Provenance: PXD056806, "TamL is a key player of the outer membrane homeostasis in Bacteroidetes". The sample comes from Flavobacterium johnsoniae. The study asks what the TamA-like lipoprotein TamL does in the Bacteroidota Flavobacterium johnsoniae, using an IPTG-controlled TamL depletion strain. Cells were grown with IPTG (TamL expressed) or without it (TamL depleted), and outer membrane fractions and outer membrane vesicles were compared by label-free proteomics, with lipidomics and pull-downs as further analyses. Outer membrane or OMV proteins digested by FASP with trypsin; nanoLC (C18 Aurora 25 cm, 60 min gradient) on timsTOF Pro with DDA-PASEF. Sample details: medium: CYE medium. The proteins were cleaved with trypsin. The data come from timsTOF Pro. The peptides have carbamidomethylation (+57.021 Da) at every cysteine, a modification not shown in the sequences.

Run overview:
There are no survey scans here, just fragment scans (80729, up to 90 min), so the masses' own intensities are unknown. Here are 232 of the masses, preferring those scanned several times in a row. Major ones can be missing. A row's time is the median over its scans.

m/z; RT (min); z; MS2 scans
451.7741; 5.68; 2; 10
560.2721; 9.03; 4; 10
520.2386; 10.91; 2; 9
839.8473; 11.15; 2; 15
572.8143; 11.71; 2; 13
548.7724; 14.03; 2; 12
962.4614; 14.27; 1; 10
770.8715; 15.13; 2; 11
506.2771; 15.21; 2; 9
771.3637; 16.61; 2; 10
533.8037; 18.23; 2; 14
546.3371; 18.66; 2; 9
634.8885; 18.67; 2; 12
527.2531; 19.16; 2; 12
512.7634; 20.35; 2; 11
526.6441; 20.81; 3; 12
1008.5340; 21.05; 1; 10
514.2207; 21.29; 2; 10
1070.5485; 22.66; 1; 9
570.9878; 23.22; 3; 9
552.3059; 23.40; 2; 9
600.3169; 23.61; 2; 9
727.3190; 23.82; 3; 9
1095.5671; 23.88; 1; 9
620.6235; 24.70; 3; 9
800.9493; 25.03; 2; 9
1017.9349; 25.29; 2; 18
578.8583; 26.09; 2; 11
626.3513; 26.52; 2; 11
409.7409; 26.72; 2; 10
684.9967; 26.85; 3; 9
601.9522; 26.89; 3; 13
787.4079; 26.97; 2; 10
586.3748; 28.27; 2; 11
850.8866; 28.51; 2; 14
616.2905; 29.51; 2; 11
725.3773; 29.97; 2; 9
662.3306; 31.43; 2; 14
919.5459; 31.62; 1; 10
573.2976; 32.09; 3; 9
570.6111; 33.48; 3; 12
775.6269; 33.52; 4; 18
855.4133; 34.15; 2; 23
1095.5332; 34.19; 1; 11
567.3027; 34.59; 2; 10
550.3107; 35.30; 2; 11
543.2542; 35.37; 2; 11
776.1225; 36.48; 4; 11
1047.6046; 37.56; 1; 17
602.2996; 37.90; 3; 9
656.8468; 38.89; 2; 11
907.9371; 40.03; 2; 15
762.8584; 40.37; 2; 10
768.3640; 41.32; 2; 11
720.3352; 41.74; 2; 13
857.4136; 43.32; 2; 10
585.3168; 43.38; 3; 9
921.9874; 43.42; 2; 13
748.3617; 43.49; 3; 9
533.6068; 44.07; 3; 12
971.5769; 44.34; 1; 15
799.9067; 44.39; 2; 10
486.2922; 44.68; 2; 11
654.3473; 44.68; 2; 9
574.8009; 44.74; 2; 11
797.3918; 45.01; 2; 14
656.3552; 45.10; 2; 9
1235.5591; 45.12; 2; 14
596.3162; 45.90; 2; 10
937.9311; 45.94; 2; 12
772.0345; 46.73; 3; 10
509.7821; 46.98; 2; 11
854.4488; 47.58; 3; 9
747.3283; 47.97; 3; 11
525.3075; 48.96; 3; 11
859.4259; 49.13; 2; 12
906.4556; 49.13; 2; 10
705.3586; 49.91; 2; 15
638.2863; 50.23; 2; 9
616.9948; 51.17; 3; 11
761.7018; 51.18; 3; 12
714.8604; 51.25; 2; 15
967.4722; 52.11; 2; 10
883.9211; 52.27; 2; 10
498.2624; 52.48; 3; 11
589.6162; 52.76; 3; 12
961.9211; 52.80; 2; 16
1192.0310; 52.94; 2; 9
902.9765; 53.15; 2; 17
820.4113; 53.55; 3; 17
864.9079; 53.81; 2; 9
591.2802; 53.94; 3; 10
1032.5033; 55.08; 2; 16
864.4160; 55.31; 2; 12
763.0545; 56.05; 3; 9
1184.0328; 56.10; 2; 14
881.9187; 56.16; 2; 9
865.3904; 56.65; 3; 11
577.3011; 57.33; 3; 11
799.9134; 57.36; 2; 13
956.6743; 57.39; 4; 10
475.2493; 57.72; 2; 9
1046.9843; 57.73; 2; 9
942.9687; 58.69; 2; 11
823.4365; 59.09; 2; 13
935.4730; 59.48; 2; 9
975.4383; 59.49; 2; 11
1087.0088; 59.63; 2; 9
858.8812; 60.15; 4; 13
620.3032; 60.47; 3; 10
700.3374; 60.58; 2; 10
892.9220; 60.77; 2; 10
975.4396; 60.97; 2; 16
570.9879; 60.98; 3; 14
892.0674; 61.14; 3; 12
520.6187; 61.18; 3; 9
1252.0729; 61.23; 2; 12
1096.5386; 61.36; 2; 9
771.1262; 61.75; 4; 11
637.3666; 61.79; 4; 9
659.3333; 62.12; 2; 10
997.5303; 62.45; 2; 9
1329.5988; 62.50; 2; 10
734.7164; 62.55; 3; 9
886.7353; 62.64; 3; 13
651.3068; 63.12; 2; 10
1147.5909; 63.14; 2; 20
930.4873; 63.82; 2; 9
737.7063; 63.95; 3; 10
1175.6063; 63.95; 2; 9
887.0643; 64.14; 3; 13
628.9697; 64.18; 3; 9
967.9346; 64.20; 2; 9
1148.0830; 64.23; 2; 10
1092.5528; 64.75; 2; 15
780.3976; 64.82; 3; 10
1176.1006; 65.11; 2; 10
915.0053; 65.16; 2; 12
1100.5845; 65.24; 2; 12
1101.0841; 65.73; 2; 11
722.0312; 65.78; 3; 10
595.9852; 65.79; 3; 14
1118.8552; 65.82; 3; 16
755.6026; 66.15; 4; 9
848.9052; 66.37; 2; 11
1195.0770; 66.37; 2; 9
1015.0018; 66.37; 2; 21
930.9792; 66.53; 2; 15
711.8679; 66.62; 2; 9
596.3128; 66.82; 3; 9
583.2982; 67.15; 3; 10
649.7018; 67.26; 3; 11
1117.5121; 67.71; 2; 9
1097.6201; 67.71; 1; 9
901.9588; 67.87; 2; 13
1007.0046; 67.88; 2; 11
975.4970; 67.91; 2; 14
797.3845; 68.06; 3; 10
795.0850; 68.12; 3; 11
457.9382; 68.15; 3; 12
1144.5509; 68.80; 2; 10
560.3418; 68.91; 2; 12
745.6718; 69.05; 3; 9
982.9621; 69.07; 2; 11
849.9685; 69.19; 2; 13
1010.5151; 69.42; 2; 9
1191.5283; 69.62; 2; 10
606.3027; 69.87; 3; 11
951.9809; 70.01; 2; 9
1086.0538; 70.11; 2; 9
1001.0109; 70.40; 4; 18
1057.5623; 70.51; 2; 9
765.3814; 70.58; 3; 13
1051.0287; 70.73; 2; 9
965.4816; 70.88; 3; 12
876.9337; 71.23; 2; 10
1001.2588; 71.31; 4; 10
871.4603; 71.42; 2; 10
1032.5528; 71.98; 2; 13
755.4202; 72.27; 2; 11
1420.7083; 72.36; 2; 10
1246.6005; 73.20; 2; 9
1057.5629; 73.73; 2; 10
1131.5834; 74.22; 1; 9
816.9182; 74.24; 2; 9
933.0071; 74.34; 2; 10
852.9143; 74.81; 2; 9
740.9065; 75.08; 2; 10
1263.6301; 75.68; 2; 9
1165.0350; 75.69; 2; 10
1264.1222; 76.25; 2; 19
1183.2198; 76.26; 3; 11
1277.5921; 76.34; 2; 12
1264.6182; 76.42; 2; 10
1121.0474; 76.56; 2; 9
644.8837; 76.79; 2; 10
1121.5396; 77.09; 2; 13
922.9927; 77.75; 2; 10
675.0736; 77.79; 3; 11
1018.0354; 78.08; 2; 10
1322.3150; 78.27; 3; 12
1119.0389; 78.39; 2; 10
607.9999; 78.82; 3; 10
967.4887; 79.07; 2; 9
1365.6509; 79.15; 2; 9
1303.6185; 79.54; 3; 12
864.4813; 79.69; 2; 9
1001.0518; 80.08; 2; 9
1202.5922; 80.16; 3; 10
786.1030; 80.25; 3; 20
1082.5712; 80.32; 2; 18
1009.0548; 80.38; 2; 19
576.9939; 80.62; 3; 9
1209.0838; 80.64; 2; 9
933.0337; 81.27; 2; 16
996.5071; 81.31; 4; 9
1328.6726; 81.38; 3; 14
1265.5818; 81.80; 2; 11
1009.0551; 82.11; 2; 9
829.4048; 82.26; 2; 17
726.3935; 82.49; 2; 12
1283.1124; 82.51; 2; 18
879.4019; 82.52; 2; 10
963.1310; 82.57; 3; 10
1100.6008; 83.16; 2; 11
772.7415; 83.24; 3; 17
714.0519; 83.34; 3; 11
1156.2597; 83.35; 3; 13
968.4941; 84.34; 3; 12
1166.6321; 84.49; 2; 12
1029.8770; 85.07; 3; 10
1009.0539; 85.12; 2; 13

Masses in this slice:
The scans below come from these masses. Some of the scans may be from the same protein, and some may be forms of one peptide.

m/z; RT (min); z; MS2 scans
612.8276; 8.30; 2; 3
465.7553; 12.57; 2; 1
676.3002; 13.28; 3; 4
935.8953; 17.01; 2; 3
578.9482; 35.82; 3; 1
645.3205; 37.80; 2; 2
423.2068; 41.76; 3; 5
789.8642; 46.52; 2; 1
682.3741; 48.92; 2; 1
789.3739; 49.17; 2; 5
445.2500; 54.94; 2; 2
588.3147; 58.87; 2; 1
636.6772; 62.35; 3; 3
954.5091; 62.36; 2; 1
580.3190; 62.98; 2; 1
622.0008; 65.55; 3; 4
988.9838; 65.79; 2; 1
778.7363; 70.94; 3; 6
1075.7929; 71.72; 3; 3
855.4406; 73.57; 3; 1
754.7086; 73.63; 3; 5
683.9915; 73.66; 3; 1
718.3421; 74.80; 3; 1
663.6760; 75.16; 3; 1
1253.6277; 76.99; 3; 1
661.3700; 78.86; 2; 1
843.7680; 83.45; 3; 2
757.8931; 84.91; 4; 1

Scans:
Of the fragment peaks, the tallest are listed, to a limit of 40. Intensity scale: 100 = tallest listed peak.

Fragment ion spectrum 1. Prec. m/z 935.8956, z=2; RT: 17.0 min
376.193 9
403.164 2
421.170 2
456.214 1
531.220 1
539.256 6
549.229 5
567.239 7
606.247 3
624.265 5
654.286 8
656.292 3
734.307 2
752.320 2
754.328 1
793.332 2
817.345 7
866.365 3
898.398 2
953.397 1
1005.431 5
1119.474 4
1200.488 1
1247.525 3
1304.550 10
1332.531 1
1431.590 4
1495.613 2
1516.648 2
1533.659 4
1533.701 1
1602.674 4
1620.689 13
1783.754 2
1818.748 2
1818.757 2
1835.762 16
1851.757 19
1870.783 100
Best candidate: SYSTQGQNSTYDYSNR (prob. 0.99)
Protein: Vitellogenin II (SAMN05444388_102518, A0A1M5JG88)
Assignments:
376.193 9 y(3)+
403.164 2 unassigned
421.170 2 b(4)-H2O+
456.214 1 unassigned
531.220 1 unassigned
539.256 6 y(4)+
549.229 5 b(5)-H2O+
567.239 7 b(5)+
606.247 3 b(6)-H2O+
624.265 5 b(6)+
654.286 8 y(5)+
656.292 3 unassigned
734.307 2 b(7)-H2O+
752.320 2 b(7)+
754.328 1 unassigned
793.332 2 unassigned
817.345 7 y(6)+
866.365 3 b(8)+
898.398 2 unassigned
953.397 1 b(9)+
1005.431 5 y(8)+
1119.474 4 y(9)+
1200.488 1 b(11)-NH3+
1247.525 3 y(10)+
1304.550 10 y(11)+
1332.531 1 b(12)+
1431.590 4 unassigned
1495.613 2 b(13)+
1516.648 2 y(13)-NH3+
1533.659 4 y(13)+
1533.701 1 unassigned
1602.674 4 y(14)-H2O+
1620.689 13 y(14)+
1783.754 2 y(15)+
1818.748 2 unassigned
1818.757 2 unassigned
1835.762 16 unassigned
1851.757 19 unassigned
1870.783 100 parent+

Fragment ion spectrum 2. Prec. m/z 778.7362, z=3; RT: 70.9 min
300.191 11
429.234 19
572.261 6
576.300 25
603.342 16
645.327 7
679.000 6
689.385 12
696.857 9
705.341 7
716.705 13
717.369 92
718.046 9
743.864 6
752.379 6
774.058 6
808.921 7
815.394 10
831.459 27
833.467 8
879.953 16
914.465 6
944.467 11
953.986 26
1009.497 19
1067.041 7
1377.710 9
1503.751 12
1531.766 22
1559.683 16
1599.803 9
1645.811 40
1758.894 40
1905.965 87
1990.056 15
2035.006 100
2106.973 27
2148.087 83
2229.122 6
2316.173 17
Best candidate: SVIEFLNNKSENQIDSLEVR (prob. 0.99)
Protein: Glucosamine-6-phosphate deaminase (nagB, A0A1M5J3R6)
Assignments:
300.191 11 b(3)+
429.234 19 b(4)+
572.261 6 unassigned
576.300 25 b(5)+
603.342 16 y(5)+
645.327 7 unassigned
679.000 6 unassigned
689.385 12 b(6)+
696.857 9 unassigned
705.341 7 unassigned
716.705 13 y(18)+++
717.369 92 unassigned
718.046 9 unassigned
743.864 6 b(13)-NH3++
752.379 6 b(13)++
774.058 6 unassigned
808.921 7 b(14)++
815.394 10 unassigned
831.459 27 y(7)+
833.467 8 unassigned
879.953 16 y(15)++
914.465 6 unassigned
944.467 11 unassigned
953.986 26 unassigned
1009.497 19 y(17)-NH3++
1067.041 7 unassigned
1377.710 9 unassigned
1503.751 12 b(13)+
1531.766 22 y(13)+
1559.683 16 unassigned
1599.803 9 b(14)-NH3+
1645.811 40 y(14)+
1758.894 40 y(15)+
1905.965 87 y(16)+
1990.056 15 unassigned
2035.006 100 y(17)+
2106.973 27 unassigned
2148.087 83 y(18)+
2229.122 6 unassigned
2316.173 17 unassigned

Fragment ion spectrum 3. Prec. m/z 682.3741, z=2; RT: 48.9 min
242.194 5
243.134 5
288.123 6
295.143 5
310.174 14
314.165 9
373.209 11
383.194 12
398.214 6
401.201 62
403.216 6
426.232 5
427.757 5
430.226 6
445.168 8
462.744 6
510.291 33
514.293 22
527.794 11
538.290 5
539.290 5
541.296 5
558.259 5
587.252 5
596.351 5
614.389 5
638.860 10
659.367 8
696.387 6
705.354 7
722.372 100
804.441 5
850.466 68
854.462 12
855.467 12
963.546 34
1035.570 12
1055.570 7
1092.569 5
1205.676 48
Best candidate: SALEIKPDISYK (prob. 0.99)
Protein: Glucosamine-6-phosphate deaminase (nagB, A0A1M5IBR7)
Assignments:
242.194 5 unassigned
243.134 5 internal LE
288.123 6 unassigned
295.143 5 unassigned
310.174 14 y(2)+
314.165 9 unassigned
373.209 11 a(4)+
383.194 12 b(4)-H2O+
398.214 6 unassigned
401.201 62 b(4)+
403.216 6 unassigned
426.232 5 unassigned
427.757 5 unassigned
430.226 6 unassigned
445.168 8 unassigned
462.744 6 unassigned
510.291 33 y(4)+
514.293 22 b(5)+
527.794 11 b(10)++
538.290 5 y(9)-NH3++
539.290 5 unassigned
541.296 5 unassigned
558.259 5 unassigned
587.252 5 unassigned
596.351 5 unassigned
614.389 5 unassigned
638.860 10 y(11)++
659.367 8 unassigned
696.387 6 unassigned
705.354 7 y(6)-NH3+
722.372 100 y(6)+
804.441 5 unassigned
850.466 68 y(7)+
854.462 12 b(8)+
855.467 12 b(8)+ isotope
963.546 34 y(8)+
1035.570 12 unassigned
1055.570 7 unassigned
1092.569 5 unassigned
1205.676 48 y(10)+

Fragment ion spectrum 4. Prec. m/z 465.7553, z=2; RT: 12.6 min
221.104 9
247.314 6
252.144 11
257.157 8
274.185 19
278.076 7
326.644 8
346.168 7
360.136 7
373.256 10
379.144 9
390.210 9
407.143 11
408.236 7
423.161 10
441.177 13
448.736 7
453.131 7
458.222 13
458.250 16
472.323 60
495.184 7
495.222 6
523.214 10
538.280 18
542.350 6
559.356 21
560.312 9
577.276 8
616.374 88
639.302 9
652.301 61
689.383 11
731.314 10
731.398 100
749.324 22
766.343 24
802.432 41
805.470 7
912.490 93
Best candidate: QADGSVVVR (prob. 0.99)
Protein: Polyribonucleotide nucleotidyltransferase (pnp, A5FJZ1)
Assignments:
221.104 9 unassigned
247.314 6 unassigned
252.144 11 unassigned
257.157 8 y(2)-NH3+
274.185 19 y(2)+
278.076 7 unassigned
326.644 8 unassigned
346.168 7 unassigned
360.136 7 unassigned
373.256 10 y(3)+
379.144 9 unassigned
390.210 9 unassigned
407.143 11 unassigned
408.236 7 unassigned
423.161 10 unassigned
441.177 13 b(5)-H2O+
448.736 7 unassigned
453.131 7 unassigned
458.222 13 unassigned
458.250 16 unassigned
472.323 60 y(4)+
495.184 7 unassigned
495.222 6 unassigned
523.214 10 unassigned
538.280 18 unassigned
542.350 6 unassigned
559.356 21 y(5)+
560.312 9 unassigned
577.276 8 unassigned
616.374 88 y(6)+
639.302 9 b(7)-H2O+
652.301 61 unassigned
689.383 11 unassigned
731.314 10 unassigned
731.398 100 y(7)+
749.324 22 unassigned
766.343 24 unassigned
802.432 41 y(8)+
805.470 7 unassigned
912.490 93 unassigned

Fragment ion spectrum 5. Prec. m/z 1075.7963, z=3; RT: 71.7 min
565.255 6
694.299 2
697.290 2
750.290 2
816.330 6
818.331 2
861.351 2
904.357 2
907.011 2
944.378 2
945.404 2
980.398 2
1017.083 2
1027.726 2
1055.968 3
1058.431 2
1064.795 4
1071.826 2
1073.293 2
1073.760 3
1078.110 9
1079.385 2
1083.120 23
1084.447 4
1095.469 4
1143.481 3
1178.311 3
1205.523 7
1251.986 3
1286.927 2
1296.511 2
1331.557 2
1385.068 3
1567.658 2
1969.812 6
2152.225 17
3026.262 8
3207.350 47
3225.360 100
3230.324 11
Best candidate: SLQEDDQPTEIFTDVDNYGNYSESDSTR (prob. 0.90)
Protein: Vitellogenin II (SAMN05444388_102518, A0A1M5JG88)
Assignments:
565.255 6 y(5)+
694.299 2 y(6)+
697.290 2 unassigned
750.290 2 unassigned
816.330 6 b(7)+
818.331 2 unassigned
861.351 2 y(15)++
904.357 2 unassigned
907.011 2 unassigned
944.378 2 y(8)+
945.404 2 unassigned
980.398 2 unassigned
1017.083 2 unassigned
1027.726 2 unassigned
1055.968 3 unassigned
1058.431 2 y(9)+
1064.795 4 unassigned
1071.826 2 unassigned
1073.293 2 unassigned
1073.760 3 unassigned
1078.110 9 unassigned
1079.385 2 unassigned
1083.120 23 unassigned
1084.447 4 unassigned
1095.469 4 unassigned
1143.481 3 b(10)+
1178.311 3 unassigned
1205.523 7 y(21)++
1251.986 3 unassigned
1286.927 2 unassigned
1296.511 2 unassigned
1331.557 2 unassigned
1385.068 3 unassigned
1567.658 2 unassigned
1969.812 6 y(17)+
2152.225 17 unassigned
3026.262 8 unassigned
3207.350 47 unassigned
3225.360 100 parent+
3230.324 11 unassigned

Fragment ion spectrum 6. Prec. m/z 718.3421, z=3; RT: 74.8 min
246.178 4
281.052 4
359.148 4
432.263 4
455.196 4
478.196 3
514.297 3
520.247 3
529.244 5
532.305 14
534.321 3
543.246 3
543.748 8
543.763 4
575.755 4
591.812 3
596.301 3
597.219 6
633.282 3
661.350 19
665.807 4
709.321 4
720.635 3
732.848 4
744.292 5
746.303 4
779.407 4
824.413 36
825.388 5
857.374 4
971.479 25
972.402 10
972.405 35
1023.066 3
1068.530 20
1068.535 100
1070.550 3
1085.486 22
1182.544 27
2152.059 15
Best candidate: DENTHFLDLPFYETGQVK (prob. 0.99)
Protein: Glucosamine-6-phosphate deaminase (nagB, A0A1M5J3R6)
Assignments:
246.178 4 y(2)+
281.052 4 unassigned
359.148 4 unassigned
432.263 4 unassigned
455.196 4 unassigned
478.196 3 b(8)-NH3++
514.297 3 y(5)-H2O+
520.247 3 unassigned
529.244 5 unassigned
532.305 14 y(5)+
534.321 3 unassigned
543.246 3 b(9)++
543.748 8 unassigned
543.763 4 unassigned
575.755 4 unassigned
591.812 3 unassigned
596.301 3 unassigned
597.219 6 b(5)+
633.282 3 unassigned
661.350 19 y(6)+
665.807 4 unassigned
709.321 4 unassigned
720.635 3 unassigned
732.848 4 unassigned
744.292 5 b(6)+
746.303 4 unassigned
779.407 4 unassigned
824.413 36 y(7)+
825.388 5 unassigned
857.374 4 b(7)+
971.479 25 y(8)+
972.402 10 unassigned
972.405 35 b(8)+
1023.066 3 unassigned
1068.530 20 unassigned
1068.535 100 y(9)+
1070.550 3 unassigned
1085.486 22 b(9)+
1182.544 27 b(10)+
2152.059 15 unassigned

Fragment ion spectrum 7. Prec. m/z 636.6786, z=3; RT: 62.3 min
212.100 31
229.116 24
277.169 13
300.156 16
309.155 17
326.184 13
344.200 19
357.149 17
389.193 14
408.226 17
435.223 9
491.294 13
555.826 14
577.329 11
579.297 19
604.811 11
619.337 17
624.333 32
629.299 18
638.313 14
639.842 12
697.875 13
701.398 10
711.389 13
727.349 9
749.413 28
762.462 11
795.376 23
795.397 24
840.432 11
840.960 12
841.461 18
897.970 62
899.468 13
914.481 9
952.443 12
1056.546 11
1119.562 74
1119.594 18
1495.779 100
Best candidate: IDALTFKPQVGEAYEVK (prob. 0.99)
Protein: Polyribonucleotide nucleotidyltransferase (pnp, A5FJZ1)
Assignments:
212.100 31 unassigned
229.116 24 b(2)+
277.169 13 unassigned
300.156 16 b(3)+
309.155 17 unassigned
326.184 13 unassigned
344.200 19 unassigned
357.149 17 unassigned
389.193 14 y(7)-H2O++
408.226 17 unassigned
435.223 9 unassigned
491.294 13 unassigned
555.826 14 unassigned
577.329 11 unassigned
579.297 19 unassigned
604.811 11 unassigned
619.337 17 unassigned
624.333 32 y(11)++
629.299 18 unassigned
638.313 14 unassigned
639.842 12 unassigned
697.875 13 y(12)++
701.398 10 unassigned
711.389 13 unassigned
727.349 9 unassigned
749.413 28 unassigned
762.462 11 unassigned
795.376 23 unassigned
795.397 24 y(7)+
840.432 11 unassigned
840.960 12 unassigned
841.461 18 unassigned
897.970 62 y(16)++
899.468 13 unassigned
914.481 9 unassigned
952.443 12 unassigned
1056.546 11 unassigned
1119.562 74 y(10)+
1119.594 18 unassigned
1495.779 100 y(13)+

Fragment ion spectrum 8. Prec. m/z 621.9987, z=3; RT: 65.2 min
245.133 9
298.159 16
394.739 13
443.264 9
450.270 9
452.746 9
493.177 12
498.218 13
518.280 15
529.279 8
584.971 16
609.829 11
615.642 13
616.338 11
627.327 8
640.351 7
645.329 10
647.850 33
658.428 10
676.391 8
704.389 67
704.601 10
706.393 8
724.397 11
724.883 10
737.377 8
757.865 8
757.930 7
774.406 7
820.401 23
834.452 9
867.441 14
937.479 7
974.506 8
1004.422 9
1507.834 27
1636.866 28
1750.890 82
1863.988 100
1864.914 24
Best candidate: IDEVLDKVGMKDFLNK (prob. 0.60)
Protein: Cell division ATP-binding protein FtsE (Fjoh_2245, A5FHQ2), if the peptide is right
Assignments:
245.133 9 unassigned
298.159 16 unassigned
394.739 13 unassigned
443.264 9 unassigned
450.270 9 unassigned
452.746 9 unassigned
493.177 12 unassigned
498.218 13 unassigned
518.280 15 unassigned
529.279 8 unassigned
584.971 16 unassigned
609.829 11 unassigned
615.642 13 unassigned
616.338 11 parent-NH3+++
627.327 8 unassigned
640.351 7 unassigned
645.329 10 unassigned
647.850 33 y(11)++
658.428 10 unassigned
676.391 8 unassigned
704.389 67 y(12)++
704.601 10 unassigned
706.393 8 unassigned
724.397 11 unassigned
724.883 10 unassigned
737.377 8 b(13)-NH3++
757.865 8 unassigned
757.930 7 unassigned
774.406 7 unassigned
820.401 23 unassigned
834.452 9 unassigned
867.441 14 y(15)-NH3++
937.479 7 unassigned
974.506 8 unassigned
1004.422 9 unassigned
1507.834 27 unassigned
1636.866 28 unassigned
1750.890 82 y(15)+
1863.988 100 parent+
1864.914 24 unassigned

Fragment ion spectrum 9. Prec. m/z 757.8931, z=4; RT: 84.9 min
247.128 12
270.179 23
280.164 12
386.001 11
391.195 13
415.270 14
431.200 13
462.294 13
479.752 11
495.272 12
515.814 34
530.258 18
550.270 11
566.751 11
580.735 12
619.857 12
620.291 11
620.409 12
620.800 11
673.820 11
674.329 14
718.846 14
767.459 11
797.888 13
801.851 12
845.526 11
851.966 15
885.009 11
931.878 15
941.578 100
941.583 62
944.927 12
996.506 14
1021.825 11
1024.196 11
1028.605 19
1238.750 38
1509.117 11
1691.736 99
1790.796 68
Best candidate: GAWHEWDIHEIDMAVPLSPSEVLLKR (prob. 0.60)
Protein: Glucosamine-6-phosphate deaminase (nagB, A0A1M5J3R6), if the peptide is right
Assignments:
247.128 12 unassigned
270.179 23 unassigned
280.164 12 unassigned
386.001 11 unassigned
391.195 13 unassigned
415.270 14 unassigned
431.200 13 unassigned
462.294 13 y(8)-H2O++
479.752 11 unassigned
495.272 12 unassigned
515.814 34 unassigned
530.258 18 unassigned
550.270 11 unassigned
566.751 11 b(9)++
580.735 12 unassigned
619.857 12 unassigned
620.291 11 unassigned
620.409 12 unassigned
620.800 11 unassigned
673.820 11 unassigned
674.329 14 unassigned
718.846 14 unassigned
767.459 11 unassigned
797.888 13 unassigned
801.851 12 b(13)-H2O++
845.526 11 unassigned
851.966 15 unassigned
885.009 11 unassigned
931.878 15 unassigned
941.578 100 y(8)+
941.583 62 unassigned
944.927 12 unassigned
996.506 14 unassigned
1021.825 11 unassigned
1024.196 11 unassigned
1028.605 19 y(9)+
1238.750 38 y(11)+
1509.117 11 unassigned
1691.736 99 b(14)+
1790.796 68 b(15)+

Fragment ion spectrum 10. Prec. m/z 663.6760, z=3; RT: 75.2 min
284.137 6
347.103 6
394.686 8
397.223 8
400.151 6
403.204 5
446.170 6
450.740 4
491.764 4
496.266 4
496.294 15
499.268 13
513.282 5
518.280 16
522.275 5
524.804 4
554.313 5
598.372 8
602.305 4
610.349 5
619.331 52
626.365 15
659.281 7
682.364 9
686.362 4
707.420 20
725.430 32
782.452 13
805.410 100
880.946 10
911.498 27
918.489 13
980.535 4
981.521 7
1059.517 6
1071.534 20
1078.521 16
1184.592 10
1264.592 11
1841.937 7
Best candidate: KTPWLVGECIWTEELK (prob. 0.99)
Protein: Glucosamine-6-phosphate deaminase (nagB, A0A1M5J3R6)
Assignments:
284.137 6 internal PW
347.103 6 internal GEC
394.686 8 unassigned
397.223 8 internal PWL
400.151 6 unassigned
403.204 5 y(6)++
446.170 6 internal VGEC
450.740 4 y(7)-H2O++
491.764 4 unassigned
496.266 4 unassigned
496.294 15 internal PWLV
499.268 13 unassigned
513.282 5 b(4)+
518.280 16 y(4)+
522.275 5 unassigned
524.804 4 unassigned
554.313 5 unassigned
598.372 8 a(5)+
602.305 4 y(5)-NH3+
610.349 5 unassigned
619.331 52 y(5)+
626.365 15 b(5)+
659.281 7 unassigned
682.364 9 unassigned
686.362 4 unassigned
707.420 20 b(6)-H2O+
725.430 32 b(6)+
782.452 13 b(7)+
805.410 100 y(6)+
880.946 10 unassigned
911.498 27 b(8)+
918.489 13 y(7)+
980.535 4 unassigned
981.521 7 unassigned
1059.517 6 unassigned
1071.534 20 b(9)+
1078.521 16 y(8)+
1184.592 10 b(10)+
1264.592 11 y(10)+
1841.937 7 unassigned

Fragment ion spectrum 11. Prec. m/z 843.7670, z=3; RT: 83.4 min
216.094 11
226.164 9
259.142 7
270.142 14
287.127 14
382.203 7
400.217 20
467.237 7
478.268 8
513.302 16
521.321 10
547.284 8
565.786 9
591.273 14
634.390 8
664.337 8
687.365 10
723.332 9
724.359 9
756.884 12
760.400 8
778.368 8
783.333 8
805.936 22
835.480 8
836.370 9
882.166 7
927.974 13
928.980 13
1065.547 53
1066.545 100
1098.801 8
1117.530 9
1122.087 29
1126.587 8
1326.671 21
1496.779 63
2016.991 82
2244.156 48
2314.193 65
Best candidate: NTAILYDELGLAEYEAIEAFKR (prob. 0.90)
Protein: Glucosamine-6-phosphate deaminase (nagB, A0A1M5J3R6)
Assignments:
216.094 11 unassigned
226.164 9 unassigned
259.142 7 a(3)+
270.142 14 unassigned
287.127 14 unassigned
382.203 7 b(4)-H2O+
400.217 20 b(4)+
467.237 7 unassigned
478.268 8 unassigned
513.302 16 b(5)+
521.321 10 y(4)+
547.284 8 unassigned
565.786 9 unassigned
591.273 14 unassigned
634.390 8 unassigned
664.337 8 unassigned
687.365 10 unassigned
723.332 9 unassigned
724.359 9 unassigned
756.884 12 unassigned
760.400 8 unassigned
778.368 8 unassigned
783.333 8 unassigned
805.936 22 unassigned
835.480 8 unassigned
836.370 9 unassigned
882.166 7 unassigned
927.974 13 unassigned
928.980 13 unassigned
1065.547 53 y(18)++
1066.545 100 unassigned
1098.801 8 unassigned
1117.530 9 unassigned
1122.087 29 y(19)++
1126.587 8 y(9)+
1326.671 21 y(11)+
1496.779 63 y(13)+
2016.991 82 y(17)+
2244.156 48 unassigned
2314.193 65 y(20)+

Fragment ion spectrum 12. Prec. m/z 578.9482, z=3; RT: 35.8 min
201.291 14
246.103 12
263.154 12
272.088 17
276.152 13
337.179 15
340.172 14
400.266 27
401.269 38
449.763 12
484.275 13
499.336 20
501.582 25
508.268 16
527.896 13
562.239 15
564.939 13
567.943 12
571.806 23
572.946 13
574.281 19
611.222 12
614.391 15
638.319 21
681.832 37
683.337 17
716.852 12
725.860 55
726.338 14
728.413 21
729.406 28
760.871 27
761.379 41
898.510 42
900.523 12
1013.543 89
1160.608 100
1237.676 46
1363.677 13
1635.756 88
Best candidate: VDASSDFN(deam)GIDNVPKR (prob. 0.99)
Protein: Glucosamine-6-phosphate deaminase (nagB, A0A1M5J3R6)
Assignments:
201.291 14 unassigned
246.103 12 unassigned
263.154 12 unassigned
272.088 17 unassigned
276.152 13 unassigned
337.179 15 unassigned
340.172 14 unassigned
400.266 27 y(3)+
401.269 38 unassigned
449.763 12 y(8)++
484.275 13 unassigned
499.336 20 y(4)+
501.582 25 unassigned
508.268 16 unassigned
527.896 13 unassigned
562.239 15 unassigned
564.939 13 unassigned
567.943 12 unassigned
571.806 23 y(10)-H2O++
572.946 13 parent-H2O+++
574.281 19 unassigned
611.222 12 unassigned
614.391 15 unassigned
638.319 21 y(11)++
681.832 37 y(12)++
683.337 17 unassigned
716.852 12 unassigned
725.860 55 unassigned
726.338 14 unassigned
728.413 21 y(6)+
729.406 28 unassigned
760.871 27 y(14)++
761.379 41 y(14)++ isotope
898.510 42 y(8)+
900.523 12 unassigned
1013.543 89 y(9)+
1160.608 100 y(10)+
1237.676 46 unassigned
1363.677 13 unassigned
1635.756 88 y(15)+

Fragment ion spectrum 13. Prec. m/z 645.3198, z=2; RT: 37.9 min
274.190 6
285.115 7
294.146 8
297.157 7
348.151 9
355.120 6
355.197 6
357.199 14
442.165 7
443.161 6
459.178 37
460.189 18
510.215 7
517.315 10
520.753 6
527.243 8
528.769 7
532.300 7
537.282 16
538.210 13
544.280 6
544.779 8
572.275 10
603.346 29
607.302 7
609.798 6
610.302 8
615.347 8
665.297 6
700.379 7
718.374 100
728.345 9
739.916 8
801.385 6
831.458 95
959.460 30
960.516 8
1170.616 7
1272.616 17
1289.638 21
Against scan 2, the neutral mass is about 1044.56 Da lighter. The peaks in common include that scan's y(5)+ and y(7)+. Moved by the same mass: that scan's b(13)+ to 459.178 (b(4)+ here).
Best candidate: SENQIDSLEVR (prob. 0.99)
Protein: Glucosamine-6-phosphate deaminase (nagB, A0A1M5J3R6)
Assignments:
274.190 6 y(2)+
285.115 7 unassigned
294.146 8 unassigned
297.157 7 unassigned
348.151 9 unassigned
355.120 6 unassigned
355.197 6 unassigned
357.199 14 unassigned
442.165 7 b(4)-NH3+
443.161 6 unassigned
459.178 37 b(4)+
460.189 18 unassigned
510.215 7 unassigned
517.315 10 unassigned
520.753 6 unassigned
527.243 8 unassigned
528.769 7 y(9)-NH3++
532.300 7 unassigned
537.282 16 y(9)++
538.210 13 unassigned
544.280 6 unassigned
544.779 8 unassigned
572.275 10 b(5)+
603.346 29 y(5)+
607.302 7 unassigned
609.798 6 unassigned
610.302 8 unassigned
615.347 8 unassigned
665.297 6 unassigned
700.379 7 unassigned
718.374 100 y(6)+
728.345 9 unassigned
739.916 8 unassigned
801.385 6 unassigned
831.458 95 y(7)+
959.460 30 unassigned
960.516 8 unassigned
1170.616 7 unassigned
1272.616 17 unassigned
1289.638 21 parent+

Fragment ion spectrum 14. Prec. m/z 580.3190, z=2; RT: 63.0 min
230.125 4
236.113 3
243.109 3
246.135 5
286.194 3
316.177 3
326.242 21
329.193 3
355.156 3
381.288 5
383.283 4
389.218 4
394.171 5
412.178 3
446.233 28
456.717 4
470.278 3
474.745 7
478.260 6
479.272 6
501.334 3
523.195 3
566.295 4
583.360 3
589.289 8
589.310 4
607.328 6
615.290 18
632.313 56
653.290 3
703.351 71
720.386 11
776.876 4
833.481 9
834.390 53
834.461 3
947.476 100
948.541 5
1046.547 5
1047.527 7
Best candidate: IVLMAWGQNK (prob. 0.99)
Protein: Glucosamine-6-phosphate deaminase (nagB, A0A1M5J3R6)
Assignments:
230.125 4 unassigned
236.113 3 unassigned
243.109 3 internal QN
246.135 5 unassigned
286.194 3 unassigned
316.177 3 unassigned
326.242 21 b(3)+
329.193 3 unassigned
355.156 3 unassigned
381.288 5 unassigned
383.283 4 unassigned
389.218 4 y(3)+
394.171 5 unassigned
412.178 3 unassigned
446.233 28 y(4)+
456.717 4 unassigned
470.278 3 unassigned
474.745 7 unassigned
478.260 6 unassigned
479.272 6 unassigned
501.334 3 unassigned
523.195 3 unassigned
566.295 4 unassigned
583.360 3 unassigned
589.289 8 unassigned
589.310 4 unassigned
607.328 6 unassigned
615.290 18 y(5)-NH3+
632.313 56 y(5)+
653.290 3 unassigned
703.351 71 y(6)+
720.386 11 unassigned
776.876 4 unassigned
833.481 9 unassigned
834.390 53 y(7)+
834.461 3 unassigned
947.476 100 y(8)+
948.541 5 unassigned
1046.547 5 y(9)+
1047.527 7 unassigned

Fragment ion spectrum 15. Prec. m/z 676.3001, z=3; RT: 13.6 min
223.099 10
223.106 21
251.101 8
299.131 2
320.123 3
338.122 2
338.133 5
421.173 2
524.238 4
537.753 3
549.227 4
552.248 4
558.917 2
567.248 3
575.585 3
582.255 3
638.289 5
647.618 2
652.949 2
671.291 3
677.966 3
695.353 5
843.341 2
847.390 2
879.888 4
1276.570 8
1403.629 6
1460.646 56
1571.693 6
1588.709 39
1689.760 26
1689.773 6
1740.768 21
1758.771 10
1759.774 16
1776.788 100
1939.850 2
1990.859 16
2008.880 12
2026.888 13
Compared with scan 1, the neutral mass is about 156.10 Da heavier. Shared peaks include scan 1's b(5)+. Moved by the same mass: scan 1's y(4)+ to 695.353 (y(5)+ here), y(10)+ to 1403.629 (y(11)+ here), y(11)+ to 1460.646 (y(12)+ here), y(13)+ to 1689.760 (y(14)+ here), y(14)+ to 1776.788 (y(15)+ here).
Best candidate: SYSTQGQNSTYDYSNRR (prob. 0.99)
Protein: Vitellogenin II (SAMN05444388_102518, A0A1M5JG88)
Assignments:
223.099 10 unassigned
223.106 21 a(2)+
251.101 8 b(2)+
299.131 2 unassigned
320.123 3 b(3)-H2O+
338.122 2 unassigned
338.133 5 b(3)+
421.173 2 b(4)-H2O+
524.238 4 unassigned
537.753 3 y(8)++
549.227 4 b(5)-H2O+
552.248 4 unassigned
558.917 2 unassigned
567.248 3 b(5)+
575.585 3 unassigned
582.255 3 unassigned
638.289 5 y(10)++
647.618 2 unassigned
652.949 2 unassigned
671.291 3 unassigned
677.966 3 unassigned
695.353 5 y(5)+
843.341 2 unassigned
847.390 2 unassigned
879.888 4 y(15)-H2O++
1276.570 8 unassigned
1403.629 6 y(11)+
1460.646 56 y(12)+
1571.693 6 y(13)-NH3+
1588.709 39 y(13)+
1689.760 26 y(14)+
1689.773 6 unassigned
1740.768 21 unassigned
1758.771 10 y(15)-H2O+
1759.774 16 y(15)-NH3+
1776.788 100 y(15)+
1939.850 2 y(16)+
1990.859 16 unassigned
2008.880 12 unassigned
2026.888 13 parent+

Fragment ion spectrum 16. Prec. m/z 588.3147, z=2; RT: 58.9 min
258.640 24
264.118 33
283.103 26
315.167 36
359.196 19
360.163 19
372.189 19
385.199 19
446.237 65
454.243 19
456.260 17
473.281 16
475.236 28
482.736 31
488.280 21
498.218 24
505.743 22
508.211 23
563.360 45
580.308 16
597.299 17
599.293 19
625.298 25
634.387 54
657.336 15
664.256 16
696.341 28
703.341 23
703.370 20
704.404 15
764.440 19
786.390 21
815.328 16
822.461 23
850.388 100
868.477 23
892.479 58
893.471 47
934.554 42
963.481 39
Compared with scan 14, the neutral mass is about 15.99 Da heavier. The peaks in common include scan 14's y(4)+. Moved by the same mass: scan 14's y(7)+ to 850.388, y(8)+ to 963.481.
Best candidate: IVLM(ox)AWGQNK (prob. 0.90)
Protein: Glucosamine-6-phosphate deaminase (nagB, A0A1M5J3R6)
Assignments:
258.640 24 unassigned
264.118 33 unassigned
283.103 26 unassigned
315.167 36 unassigned
359.196 19 unassigned
360.163 19 unassigned
372.189 19 y(3)-NH3+
385.199 19 unassigned
446.237 65 y(4)+
454.243 19 unassigned
456.260 17 unassigned
473.281 16 b(4)+
475.236 28 unassigned
482.736 31 unassigned
488.280 21 unassigned
498.218 24 unassigned
505.743 22 unassigned
508.211 23 unassigned
563.360 45 unassigned
580.308 16 unassigned
597.299 17 unassigned
599.293 19 unassigned
625.298 25 unassigned
634.387 54 unassigned
657.336 15 unassigned
664.256 16 unassigned
696.341 28 unassigned
703.341 23 unassigned
703.370 20 unassigned
704.404 15 unassigned
764.440 19 unassigned
786.390 21 y(7)-CH4SO+
815.328 16 unassigned
822.461 23 unassigned
850.388 100 y(7)+
868.477 23 unassigned
892.479 58 unassigned
893.471 47 unassigned
934.554 42 unassigned
963.481 39 y(8)+

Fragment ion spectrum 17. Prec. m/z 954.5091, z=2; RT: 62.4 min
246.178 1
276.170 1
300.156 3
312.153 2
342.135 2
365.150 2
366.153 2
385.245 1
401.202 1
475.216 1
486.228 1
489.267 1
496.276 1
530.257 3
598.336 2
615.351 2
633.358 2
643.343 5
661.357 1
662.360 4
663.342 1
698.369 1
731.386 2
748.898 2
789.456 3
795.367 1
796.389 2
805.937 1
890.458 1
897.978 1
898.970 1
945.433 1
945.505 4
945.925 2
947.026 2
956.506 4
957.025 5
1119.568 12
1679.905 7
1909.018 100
Same neutral mass as scan 7, at another charge and at about the same time. Shared peaks include scan 7's b(3)+, y(10)+ and y(16)++.
Best candidate: IDALTFKPQVGEAYEVK (prob. 0.90)
Protein: Polyribonucleotide nucleotidyltransferase (pnp, A5FJZ1)
Assignments:
246.178 1 y(2)+
276.170 1 unassigned
300.156 3 b(3)+
312.153 2 unassigned
342.135 2 unassigned
365.150 2 unassigned
366.153 2 unassigned
385.245 1 unassigned
401.202 1 internal DALT
475.216 1 unassigned
486.228 1 unassigned
489.267 1 unassigned
496.276 1 b(5)-H2O+
530.257 3 unassigned
598.336 2 unassigned
615.351 2 unassigned
633.358 2 a(6)+
643.343 5 b(6)-H2O+
661.357 1 b(6)+
662.360 4 unassigned
663.342 1 unassigned
698.369 1 unassigned
731.386 2 unassigned
748.898 2 unassigned
789.456 3 b(7)+
795.367 1 unassigned
796.389 2 unassigned
805.937 1 unassigned
890.458 1 unassigned
897.978 1 y(16)++
898.970 1 unassigned
945.433 1 unassigned
945.505 4 parent-H2O++
945.925 2 unassigned
947.026 2 unassigned
956.506 4 unassigned
957.025 5 unassigned
1119.568 12 y(10)+
1679.905 7 y(15)+
1909.018 100 unassigned

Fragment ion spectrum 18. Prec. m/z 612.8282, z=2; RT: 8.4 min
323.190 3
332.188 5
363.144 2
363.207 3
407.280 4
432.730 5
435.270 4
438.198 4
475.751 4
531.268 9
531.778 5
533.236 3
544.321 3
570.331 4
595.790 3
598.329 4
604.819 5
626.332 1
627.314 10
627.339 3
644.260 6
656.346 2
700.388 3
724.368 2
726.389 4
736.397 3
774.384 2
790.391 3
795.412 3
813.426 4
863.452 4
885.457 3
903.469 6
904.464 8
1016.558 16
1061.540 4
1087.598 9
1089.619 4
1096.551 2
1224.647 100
Best candidate: HAILYHQSQK (prob. 0.99)
Protein: Glucosamine-6-phosphate deaminase (nagB, A0A1M5J3R6)
Assignments:
323.190 3 unassigned
332.188 5 unassigned
363.144 2 unassigned
363.207 3 unassigned
407.280 4 a(4)+
432.730 5 unassigned
435.270 4 b(4)+
438.198 4 unassigned
475.751 4 b(8)++
531.268 9 b(9)-NH3++
531.778 5 unassigned
533.236 3 unassigned
544.321 3 unassigned
570.331 4 unassigned
595.790 3 unassigned
598.329 4 b(5)+
604.819 5 unassigned
626.332 1 unassigned
627.314 10 y(5)+
627.339 3 unassigned
644.260 6 unassigned
656.346 2 unassigned
700.388 3 unassigned
724.368 2 unassigned
726.389 4 unassigned
736.397 3 unassigned
774.384 2 unassigned
790.391 3 y(6)+
795.412 3 unassigned
813.426 4 unassigned
863.452 4 b(7)+
885.457 3 y(7)-H2O+
903.469 6 y(7)+
904.464 8 unassigned
1016.558 16 y(8)+
1061.540 4 unassigned
1087.598 9 y(9)+
1089.619 4 unassigned
1096.551 2 unassigned
1224.647 100 parent+

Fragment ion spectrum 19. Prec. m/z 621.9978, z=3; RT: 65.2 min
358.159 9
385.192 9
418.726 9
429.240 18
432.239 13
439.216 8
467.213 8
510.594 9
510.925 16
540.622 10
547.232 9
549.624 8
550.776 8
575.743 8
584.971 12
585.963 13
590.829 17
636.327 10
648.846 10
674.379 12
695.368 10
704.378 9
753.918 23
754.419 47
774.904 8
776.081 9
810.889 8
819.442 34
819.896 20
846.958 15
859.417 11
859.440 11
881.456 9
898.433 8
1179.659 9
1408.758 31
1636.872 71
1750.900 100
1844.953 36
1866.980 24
Best candidate: IDEVLDKVGMKDFLNK (prob. 0.90)
Protein: Cell division ATP-binding protein FtsE (Fjoh_2245, A5FHQ2)
Assignments:
358.159 9 b(3)+
385.192 9 unassigned
418.726 9 unassigned
429.240 18 unassigned
432.239 13 unassigned
439.216 8 b(4)-H2O+
467.213 8 unassigned
510.594 9 unassigned
510.925 16 unassigned
540.622 10 unassigned
547.232 9 unassigned
549.624 8 unassigned
550.776 8 b(10)++
575.743 8 unassigned
584.971 12 unassigned
585.963 13 unassigned
590.829 17 unassigned
636.327 10 y(5)+
648.846 10 unassigned
674.379 12 unassigned
695.368 10 y(12)-H2O++
704.378 9 y(12)++
753.918 23 y(13)++
754.419 47 unassigned
774.904 8 unassigned
776.081 9 unassigned
810.889 8 unassigned
819.442 34 unassigned
819.896 20 unassigned
846.958 15 unassigned
859.417 11 unassigned
859.440 11 b(15)++
881.456 9 unassigned
898.433 8 unassigned
1179.659 9 y(10)+
1408.758 31 unassigned
1636.872 71 unassigned
1750.900 100 y(15)+
1844.953 36 unassigned
1866.980 24 unassigned

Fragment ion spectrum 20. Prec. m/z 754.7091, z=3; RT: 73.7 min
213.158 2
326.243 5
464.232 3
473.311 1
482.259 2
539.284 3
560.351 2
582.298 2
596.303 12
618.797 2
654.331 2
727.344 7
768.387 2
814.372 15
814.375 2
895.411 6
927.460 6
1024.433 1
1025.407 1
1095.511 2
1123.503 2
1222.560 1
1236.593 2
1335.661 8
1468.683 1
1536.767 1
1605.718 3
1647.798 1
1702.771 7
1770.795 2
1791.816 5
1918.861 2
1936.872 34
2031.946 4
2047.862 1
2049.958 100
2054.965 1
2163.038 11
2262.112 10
Best candidate: VILFSPHPDDDVISMGGTFSK (prob. 0.99)
Protein: Glucosamine-6-phosphate deaminase (nagB, A0A1M5J3R6)
Assignments:
213.158 2 b(2)+
326.243 5 b(3)+
464.232 3 y(9)++
473.311 1 b(4)+
482.259 2 y(4)+
539.284 3 y(5)+
560.351 2 unassigned
582.298 2 unassigned
596.303 12 y(6)+
618.797 2 b(11)++
654.331 2 unassigned
727.344 7 y(7)+
768.387 2 b(14)++
814.372 15 unassigned
814.375 2 y(8)+
895.411 6 y(17)++
927.460 6 y(9)+
1024.433 1 unassigned
1025.407 1 unassigned
1095.511 2 unassigned
1123.503 2 unassigned
1222.560 1 unassigned
1236.593 2 b(11)+
1335.661 8 b(12)+
1468.683 1 unassigned
1536.767 1 unassigned
1605.718 3 y(15)+
1647.798 1 unassigned
1702.771 7 y(16)+
1770.795 2 unassigned
1791.816 5 unassigned
1918.861 2 y(18)-H2O+
1936.872 34 y(18)+
2031.946 4 y(19)-H2O+
2047.862 1 unassigned
2049.958 100 y(19)+
2054.965 1 unassigned
2163.038 11 y(20)+
2262.112 10 parent+

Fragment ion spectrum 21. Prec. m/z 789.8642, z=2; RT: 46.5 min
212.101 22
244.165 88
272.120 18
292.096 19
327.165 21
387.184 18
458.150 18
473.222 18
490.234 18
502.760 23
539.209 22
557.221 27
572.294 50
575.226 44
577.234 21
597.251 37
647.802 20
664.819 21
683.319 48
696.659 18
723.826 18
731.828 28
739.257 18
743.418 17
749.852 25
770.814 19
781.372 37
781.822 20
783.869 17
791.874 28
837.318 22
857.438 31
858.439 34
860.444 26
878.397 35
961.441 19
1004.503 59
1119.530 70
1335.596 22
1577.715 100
Best candidate: VDASSDFN(deam)GIDNVPK (prob. 0.50)
Protein: Glucosamine-6-phosphate deaminase (nagB, A0A1M5J3R6), if the peptide is right
Assignments:
212.101 22 unassigned
244.165 88 y(2)+
272.120 18 unassigned
292.096 19 unassigned
327.165 21 unassigned
387.184 18 unassigned
458.150 18 unassigned
473.222 18 unassigned
490.234 18 unassigned
502.760 23 y(9)++
539.209 22 unassigned
557.221 27 b(6)-H2O+
572.294 50 y(5)+
575.226 44 b(6)+
577.234 21 unassigned
597.251 37 unassigned
647.802 20 unassigned
664.819 21 unassigned
683.319 48 unassigned
696.659 18 unassigned
723.826 18 unassigned
731.828 28 y(14)-NH3++
739.257 18 unassigned
743.418 17 unassigned
749.852 25 unassigned
770.814 19 unassigned
781.372 37 unassigned
781.822 20 unassigned
783.869 17 unassigned
791.874 28 unassigned
837.318 22 b(8)+
857.438 31 y(8)+
858.439 34 y(8)+ isotope
860.444 26 unassigned
878.397 35 unassigned
961.441 19 unassigned
1004.503 59 y(9)+
1119.530 70 y(10)+
1335.596 22 b(13)+
1577.715 100 unassigned

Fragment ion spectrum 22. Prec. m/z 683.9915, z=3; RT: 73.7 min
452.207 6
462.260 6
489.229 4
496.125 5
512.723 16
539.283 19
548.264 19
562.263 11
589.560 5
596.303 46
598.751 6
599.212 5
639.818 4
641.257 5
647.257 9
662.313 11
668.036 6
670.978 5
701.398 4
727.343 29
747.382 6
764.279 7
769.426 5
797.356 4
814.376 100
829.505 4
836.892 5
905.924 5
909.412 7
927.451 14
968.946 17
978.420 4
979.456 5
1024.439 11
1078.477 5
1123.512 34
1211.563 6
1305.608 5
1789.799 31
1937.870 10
Against scan 20, this peptide measures about 212.15 Da lighter. Recurring here: scan 20's y(5)+, y(6)+, y(7)+, y(8)+ and y(9)+. Moved by the same mass, divided by the ion's charge: scan 20's b(11)+ to 1024.439 (b(9)+ here), b(11)++ to 512.723 (b(9)++ here), b(12)+ to 1123.512 (b(10)+ here), b(14)++ to 662.313 (b(12)++ here).
Best candidate: LFSPHPDDDVISMGGTFSK (prob. 0.99)
Protein: Glucosamine-6-phosphate deaminase (nagB, A0A1M5J3R6)
Assignments:
452.207 6 unassigned
462.260 6 unassigned
489.229 4 unassigned
496.125 5 unassigned
512.723 16 b(9)++
539.283 19 y(5)+
548.264 19 unassigned
562.263 11 b(10)++
589.560 5 unassigned
596.303 46 y(6)+
598.751 6 unassigned
599.212 5 unassigned
639.818 4 unassigned
641.257 5 unassigned
647.257 9 unassigned
662.313 11 b(12)++
668.036 6 unassigned
670.978 5 unassigned
701.398 4 unassigned
727.343 29 y(7)+
747.382 6 unassigned
764.279 7 unassigned
769.426 5 unassigned
797.356 4 y(8)-NH3+
814.376 100 y(8)+
829.505 4 unassigned
836.892 5 unassigned
905.924 5 unassigned
909.412 7 b(8)+
927.451 14 y(9)+
968.946 17 y(18)++
978.420 4 unassigned
979.456 5 unassigned
1024.439 11 b(9)+
1078.477 5 unassigned
1123.512 34 b(10)+
1211.563 6 unassigned
1305.608 5 b(12)-H2O+
1789.799 31 y(17)+
1937.870 10 unassigned

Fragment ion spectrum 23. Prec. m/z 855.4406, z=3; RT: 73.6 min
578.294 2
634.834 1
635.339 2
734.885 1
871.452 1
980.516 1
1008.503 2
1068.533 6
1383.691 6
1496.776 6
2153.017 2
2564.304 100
Relative to scan 6, the neutral mass is about 411.30 Da heavier. Recurring here: scan 6's y(9)+. Shifted by that mass: scan 6's b(5)+ to 1008.503 (b(9)+ here), b(8)+ to 1383.691 (b(12)+ here), b(9)+ to 1496.776 (b(13)+ here).
Best candidate: IGLKDENTHFLDLPFYETGQVK (prob. 0.90)
Protein: Glucosamine-6-phosphate deaminase (nagB, A0A1M5J3R6)
Assignments:
578.294 2 b(10)++
634.834 1 b(11)++
635.339 2 b(11)++ isotope
734.885 1 unassigned
871.452 1 b(8)+
980.516 1 a(9)+
1008.503 2 b(9)+
1068.533 6 y(9)+
1383.691 6 b(12)+
1496.776 6 b(13)+
2153.017 2 y(18)+
2564.304 100 parent+

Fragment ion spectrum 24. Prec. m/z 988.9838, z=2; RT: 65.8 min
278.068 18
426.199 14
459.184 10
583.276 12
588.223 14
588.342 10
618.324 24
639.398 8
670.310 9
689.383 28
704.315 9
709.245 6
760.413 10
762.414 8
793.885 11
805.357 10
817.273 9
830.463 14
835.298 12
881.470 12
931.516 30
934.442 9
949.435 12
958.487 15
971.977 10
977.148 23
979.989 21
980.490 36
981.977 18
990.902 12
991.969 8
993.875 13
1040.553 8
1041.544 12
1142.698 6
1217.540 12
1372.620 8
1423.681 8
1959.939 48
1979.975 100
Best candidate: QTNN(deam)ESCVLGLATGSSPIK (prob. 0.35); else Q(deam)TNNESCVLGLATGSSPIK (prob. 0.25); else QTN(deam)NESCVLGLATGSSPIK (prob. 0.25)
Protein: Glucosamine-6-phosphate deaminase (nagB, A0A1M5J3R6)
Assignments (best match):
278.068 18 unassigned
426.199 14 unassigned
459.184 10 b(4)+
583.276 12 unassigned
588.223 14 b(5)+
588.342 10 y(6)+
618.324 24 unassigned
639.398 8 unassigned
670.310 9 unassigned
689.383 28 y(7)+
704.315 9 unassigned
709.245 6 unassigned
760.413 10 y(8)+
762.414 8 unassigned
793.885 11 unassigned
805.357 10 unassigned
817.273 9 b(7)-H2O+
830.463 14 unassigned
835.298 12 b(7)+
881.470 12 unassigned
931.516 30 unassigned
934.442 9 unassigned
949.435 12 unassigned
958.487 15 unassigned
971.977 10 unassigned
977.148 23 unassigned
979.989 21 parent-H2O++
980.490 36 parent-H2O++ isotope
981.977 18 unassigned
990.902 12 unassigned
991.969 8 unassigned
993.875 13 unassigned
1040.553 8 unassigned
1041.544 12 unassigned
1142.698 6 y(12)+
1217.540 12 b(11)+
1372.620 8 b(13)-NH3+
1423.681 8 unassigned
1959.939 48 unassigned
1979.975 100 unassigned

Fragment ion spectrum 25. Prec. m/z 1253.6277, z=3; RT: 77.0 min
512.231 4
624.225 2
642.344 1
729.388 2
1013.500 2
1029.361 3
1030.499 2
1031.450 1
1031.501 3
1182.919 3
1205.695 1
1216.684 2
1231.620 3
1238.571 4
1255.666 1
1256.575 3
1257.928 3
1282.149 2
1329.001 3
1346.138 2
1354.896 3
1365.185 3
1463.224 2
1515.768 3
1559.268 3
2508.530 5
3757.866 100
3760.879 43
Best candidate: TIQGEISSDVPATFLQNHPN(deam)ATFVLDQSAASELTR (prob. 0.15); else TIQGEISSDVPATFLQN(deam)HPNATFVLDQSAASELTR (prob. 0.15); else TIQGEISSDVPATFLQNHPNATFVLDQ(deam)SAASELTR (prob. 0.10); else TIQGEISSDVPATFLQ(deam)NHPNATFVLDQSAASELTR (prob. 0.10)
Protein: a variant or close relative of Glucosamine-6-phosphate deaminase (nagB, A0A1M5J3R6), if the peptide is right
Assignments (best match):
512.231 4 b(5)-NH3+
624.225 2 unassigned
642.344 1 b(6)+
729.388 2 b(7)+
1013.500 2 unassigned
1029.361 3 unassigned
1030.499 2 b(10)+
1031.450 1 unassigned
1031.501 3 unassigned
1182.919 3 unassigned
1205.695 1 unassigned
1216.684 2 unassigned
1231.620 3 unassigned
1238.571 4 unassigned
1255.666 1 unassigned
1256.575 3 unassigned
1257.928 3 unassigned
1282.149 2 unassigned
1329.001 3 unassigned
1346.138 2 unassigned
1354.896 3 unassigned
1365.185 3 y(25)++
1463.224 2 b(27)++
1515.768 3 y(28)++
1559.268 3 y(29)++
2508.530 5 unassigned
3757.866 100 unassigned
3760.879 43 unassigned

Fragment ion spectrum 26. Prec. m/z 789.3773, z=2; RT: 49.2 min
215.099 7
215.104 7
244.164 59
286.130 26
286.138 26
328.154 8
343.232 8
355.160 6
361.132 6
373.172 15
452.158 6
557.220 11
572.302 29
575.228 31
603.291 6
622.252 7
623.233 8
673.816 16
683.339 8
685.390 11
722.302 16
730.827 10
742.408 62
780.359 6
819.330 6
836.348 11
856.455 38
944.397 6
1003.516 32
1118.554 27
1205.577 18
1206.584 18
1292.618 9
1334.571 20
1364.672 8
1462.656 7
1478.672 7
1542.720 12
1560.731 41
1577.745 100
Against scan 12, the neutral mass is about 157.08 Da lighter. Moved by the same mass, divided by the ion's charge: that scan's y(9)+ to 856.455 (y(8)+ here), y(10)+ to 1003.516 (y(9)+ here), y(12)++ to 603.291 (y(11)++ here), y(15)+ to 1478.672 (y(14)+ here).
Best candidate: VDASSDFNGIDNVPK (prob. 0.99)
Protein: Glucosamine-6-phosphate deaminase (nagB, A0A1M5J3R6)
Assignments:
215.099 7 unassigned
215.104 7 b(2)+
244.164 59 y(2)+
286.130 26 unassigned
286.138 26 b(3)+
328.154 8 unassigned
343.232 8 y(3)+
355.160 6 b(4)-H2O+
361.132 6 internal DASS
373.172 15 b(4)+
452.158 6 unassigned
557.220 11 b(6)-H2O+
572.302 29 y(5)+
575.228 31 b(6)+
603.291 6 y(11)++
622.252 7 unassigned
623.233 8 unassigned
673.816 16 y(13)-NH3++
683.339 8 unassigned
685.390 11 y(6)+
722.302 16 b(7)+
730.827 10 y(14)-H2O++
742.408 62 y(7)+
780.359 6 parent-H2O++
819.330 6 b(8)-NH3+
836.348 11 b(8)+
856.455 38 y(8)+
944.397 6 unassigned
1003.516 32 y(9)+
1118.554 27 y(10)+
1205.577 18 y(11)+
1206.584 18 y(11)+ isotope
1292.618 9 y(12)+
1334.571 20 b(13)+
1364.672 8 unassigned
1462.656 7 unassigned
1478.672 7 y(14)+
1542.720 12 unassigned
1560.731 41 unassigned
1577.745 100 parent+

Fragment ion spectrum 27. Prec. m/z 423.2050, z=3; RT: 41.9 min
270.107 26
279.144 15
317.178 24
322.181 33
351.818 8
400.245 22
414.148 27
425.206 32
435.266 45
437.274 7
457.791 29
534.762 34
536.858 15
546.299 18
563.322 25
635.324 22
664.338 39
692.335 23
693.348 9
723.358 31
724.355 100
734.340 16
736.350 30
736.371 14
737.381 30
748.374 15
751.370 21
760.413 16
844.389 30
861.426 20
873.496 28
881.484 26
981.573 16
Best candidate: no confident match

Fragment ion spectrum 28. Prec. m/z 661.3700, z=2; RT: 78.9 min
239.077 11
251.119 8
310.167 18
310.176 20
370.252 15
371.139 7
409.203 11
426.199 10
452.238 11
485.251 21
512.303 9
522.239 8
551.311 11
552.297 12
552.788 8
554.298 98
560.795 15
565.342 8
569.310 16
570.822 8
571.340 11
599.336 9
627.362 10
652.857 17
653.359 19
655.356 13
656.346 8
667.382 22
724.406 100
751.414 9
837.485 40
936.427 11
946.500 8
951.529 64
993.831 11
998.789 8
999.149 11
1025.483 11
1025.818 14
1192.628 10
Best candidate: IAWNLGLPFYK (prob. 0.99)
Protein: AAA ATPase, central domain protein (Fjoh_2640, A5FGK6)
Assignments:
239.077 11 unassigned
251.119 8 unassigned
310.167 18 unassigned
310.176 20 y(2)+
370.252 15 unassigned
371.139 7 unassigned
409.203 11 unassigned
426.199 10 unassigned
452.238 11 unassigned
485.251 21 b(4)+
512.303 9 unassigned
522.239 8 unassigned
551.311 11 unassigned
552.297 12 unassigned
552.788 8 unassigned
554.298 98 y(4)+
560.795 15 y(9)-NH3++
565.342 8 unassigned
569.310 16 y(9)++
570.822 8 unassigned
571.340 11 unassigned
599.336 9 unassigned
627.362 10 a(6)+
652.857 17 parent-NH3++
653.359 19 parent-NH3++ isotope
655.356 13 b(6)+
656.346 8 unassigned
667.382 22 y(5)+
724.406 100 y(6)+
751.414 9 b(7)-NH3+
837.485 40 y(7)+
936.427 11 unassigned
946.500 8 unassigned
951.529 64 y(8)+
993.831 11 unassigned
998.789 8 unassigned
999.149 11 unassigned
1025.483 11 unassigned
1025.818 14 unassigned
1192.628 10 unassigned

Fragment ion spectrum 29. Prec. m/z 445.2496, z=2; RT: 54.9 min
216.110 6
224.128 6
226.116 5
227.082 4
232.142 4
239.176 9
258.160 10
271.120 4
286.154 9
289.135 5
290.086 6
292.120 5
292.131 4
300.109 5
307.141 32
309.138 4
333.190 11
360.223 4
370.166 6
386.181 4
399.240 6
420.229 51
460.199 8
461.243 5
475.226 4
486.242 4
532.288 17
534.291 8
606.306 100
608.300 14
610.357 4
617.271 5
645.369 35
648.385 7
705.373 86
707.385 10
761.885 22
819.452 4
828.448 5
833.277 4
Best candidate: AIVWLCK (prob. 0.98)
Protein: Glucosamine-6-phosphate deaminase (nagB, A0A1M5J3R6)
Assignments:
216.110 6 unassigned
224.128 6 unassigned
226.116 5 unassigned
227.082 4 unassigned
232.142 4 unassigned
239.176 9 unassigned
258.160 10 internal VW-CO
271.120 4 unassigned
286.154 9 internal VW
289.135 5 y(2)-H2O+
290.086 6 unassigned
292.120 5 unassigned
292.131 4 unassigned
300.109 5 unassigned
307.141 32 y(2)+
309.138 4 unassigned
333.190 11 unassigned
360.223 4 unassigned
370.166 6 unassigned
386.181 4 unassigned
399.240 6 internal IVW
420.229 51 y(3)+
460.199 8 internal WLC
461.243 5 unassigned
475.226 4 unassigned
486.242 4 unassigned
532.288 17 unassigned
534.291 8 unassigned
606.306 100 y(4)+
608.300 14 unassigned
610.357 4 unassigned
617.271 5 unassigned
645.369 35 unassigned
648.385 7 unassigned
705.373 86 y(5)+
707.385 10 unassigned
761.885 22 unassigned
819.452 4 unassigned
828.448 5 unassigned
833.277 4 unassigned

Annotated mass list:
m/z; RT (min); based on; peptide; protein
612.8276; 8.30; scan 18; HAILYHQSQK; nagB
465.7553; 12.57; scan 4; QADGSVVVR; pnp
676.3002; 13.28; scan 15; SYSTQGQNSTYDYSNRR; Vitellogenin II (A0A1M5JG88)
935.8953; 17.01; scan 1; SYSTQGQNSTYDYSNR; Vitellogenin II (A0A1M5JG88)
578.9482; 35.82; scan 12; VDASSDFN(deam)GIDNVPKR; nagB
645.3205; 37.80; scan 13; SENQIDSLEVR; nagB
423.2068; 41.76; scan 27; unknown; -
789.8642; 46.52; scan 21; VDASSDFN(deam)GIDNVPK (only a guess); nagB, if the peptide is right
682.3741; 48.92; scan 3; SALEIKPDISYK; nagB
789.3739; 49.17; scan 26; VDASSDFNGIDNVPK; nagB
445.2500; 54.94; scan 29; AIVWLCK; nagB
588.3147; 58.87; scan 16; IVLM(ox)AWGQNK; nagB
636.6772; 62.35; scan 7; IDALTFKPQVGEAYEVK; pnp
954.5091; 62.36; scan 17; IDALTFKPQVGEAYEVK; pnp
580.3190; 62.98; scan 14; IVLMAWGQNK; nagB
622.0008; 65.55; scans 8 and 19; IDEVLDKVGMKDFLNK; Cell division ATP-binding protein FtsE (A5FHQ2)
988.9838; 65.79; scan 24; QTNN(deam)ESCVLGLATGSSPIK (site uncertain); nagB
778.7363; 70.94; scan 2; SVIEFLNNKSENQIDSLEVR; nagB
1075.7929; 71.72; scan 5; SLQEDDQPTEIFTDVDNYGNYSESDSTR; Vitellogenin II (A0A1M5JG88)
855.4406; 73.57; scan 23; IGLKDENTHFLDLPFYETGQVK; nagB
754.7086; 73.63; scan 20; VILFSPHPDDDVISMGGTFSK; nagB
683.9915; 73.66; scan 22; LFSPHPDDDVISMGGTFSK; nagB
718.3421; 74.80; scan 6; DENTHFLDLPFYETGQVK; nagB
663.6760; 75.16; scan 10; KTPWLVGECIWTEELK; nagB
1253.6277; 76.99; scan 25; TIQGEISSDVPATFLQNHPN(deam)ATFVLDQSAASELTR (only a guess); a variant or close relative of nagB, if the peptide is right
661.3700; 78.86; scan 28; IAWNLGLPFYK; AAA ATPase, central domain protein (A5FGK6)
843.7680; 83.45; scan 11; NTAILYDELGLAEYEAIEAFKR; nagB
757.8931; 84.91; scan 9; GAWHEWDIHEIDMAVPLSPSEVLLKR (uncertain); nagB, if the peptide is right

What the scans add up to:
- Scans 1, 5 and 15: 3 peptides of Vitellogenin II (SAMN05444388_102518, A0A1M5JG88). These scans cover residues 68-95 and 268-284 of its 343 residues.
- Scans 2, 6, 10, 11, 12, 13, 14, 16, 18, 20, 22, 23, 24, 26 and 29: 14 peptides of Glucosamine-6-phosphate deaminase (nagB, A0A1M5J3R6). These scans cover residues 50-68, 191-206, 221-230, 273-288, 291-297, 367-387, 435-454, 472-493, 586-595 and 618-639 of its 642 residues. Scans 9, 21 and 25 may belong here too.
- Scans 4, 7 and 17: 2 peptides of Polyribonucleotide nucleotidyltransferase (pnp, A5FJZ1). These scans cover residues 28-36 and 620-636 of its 714 residues.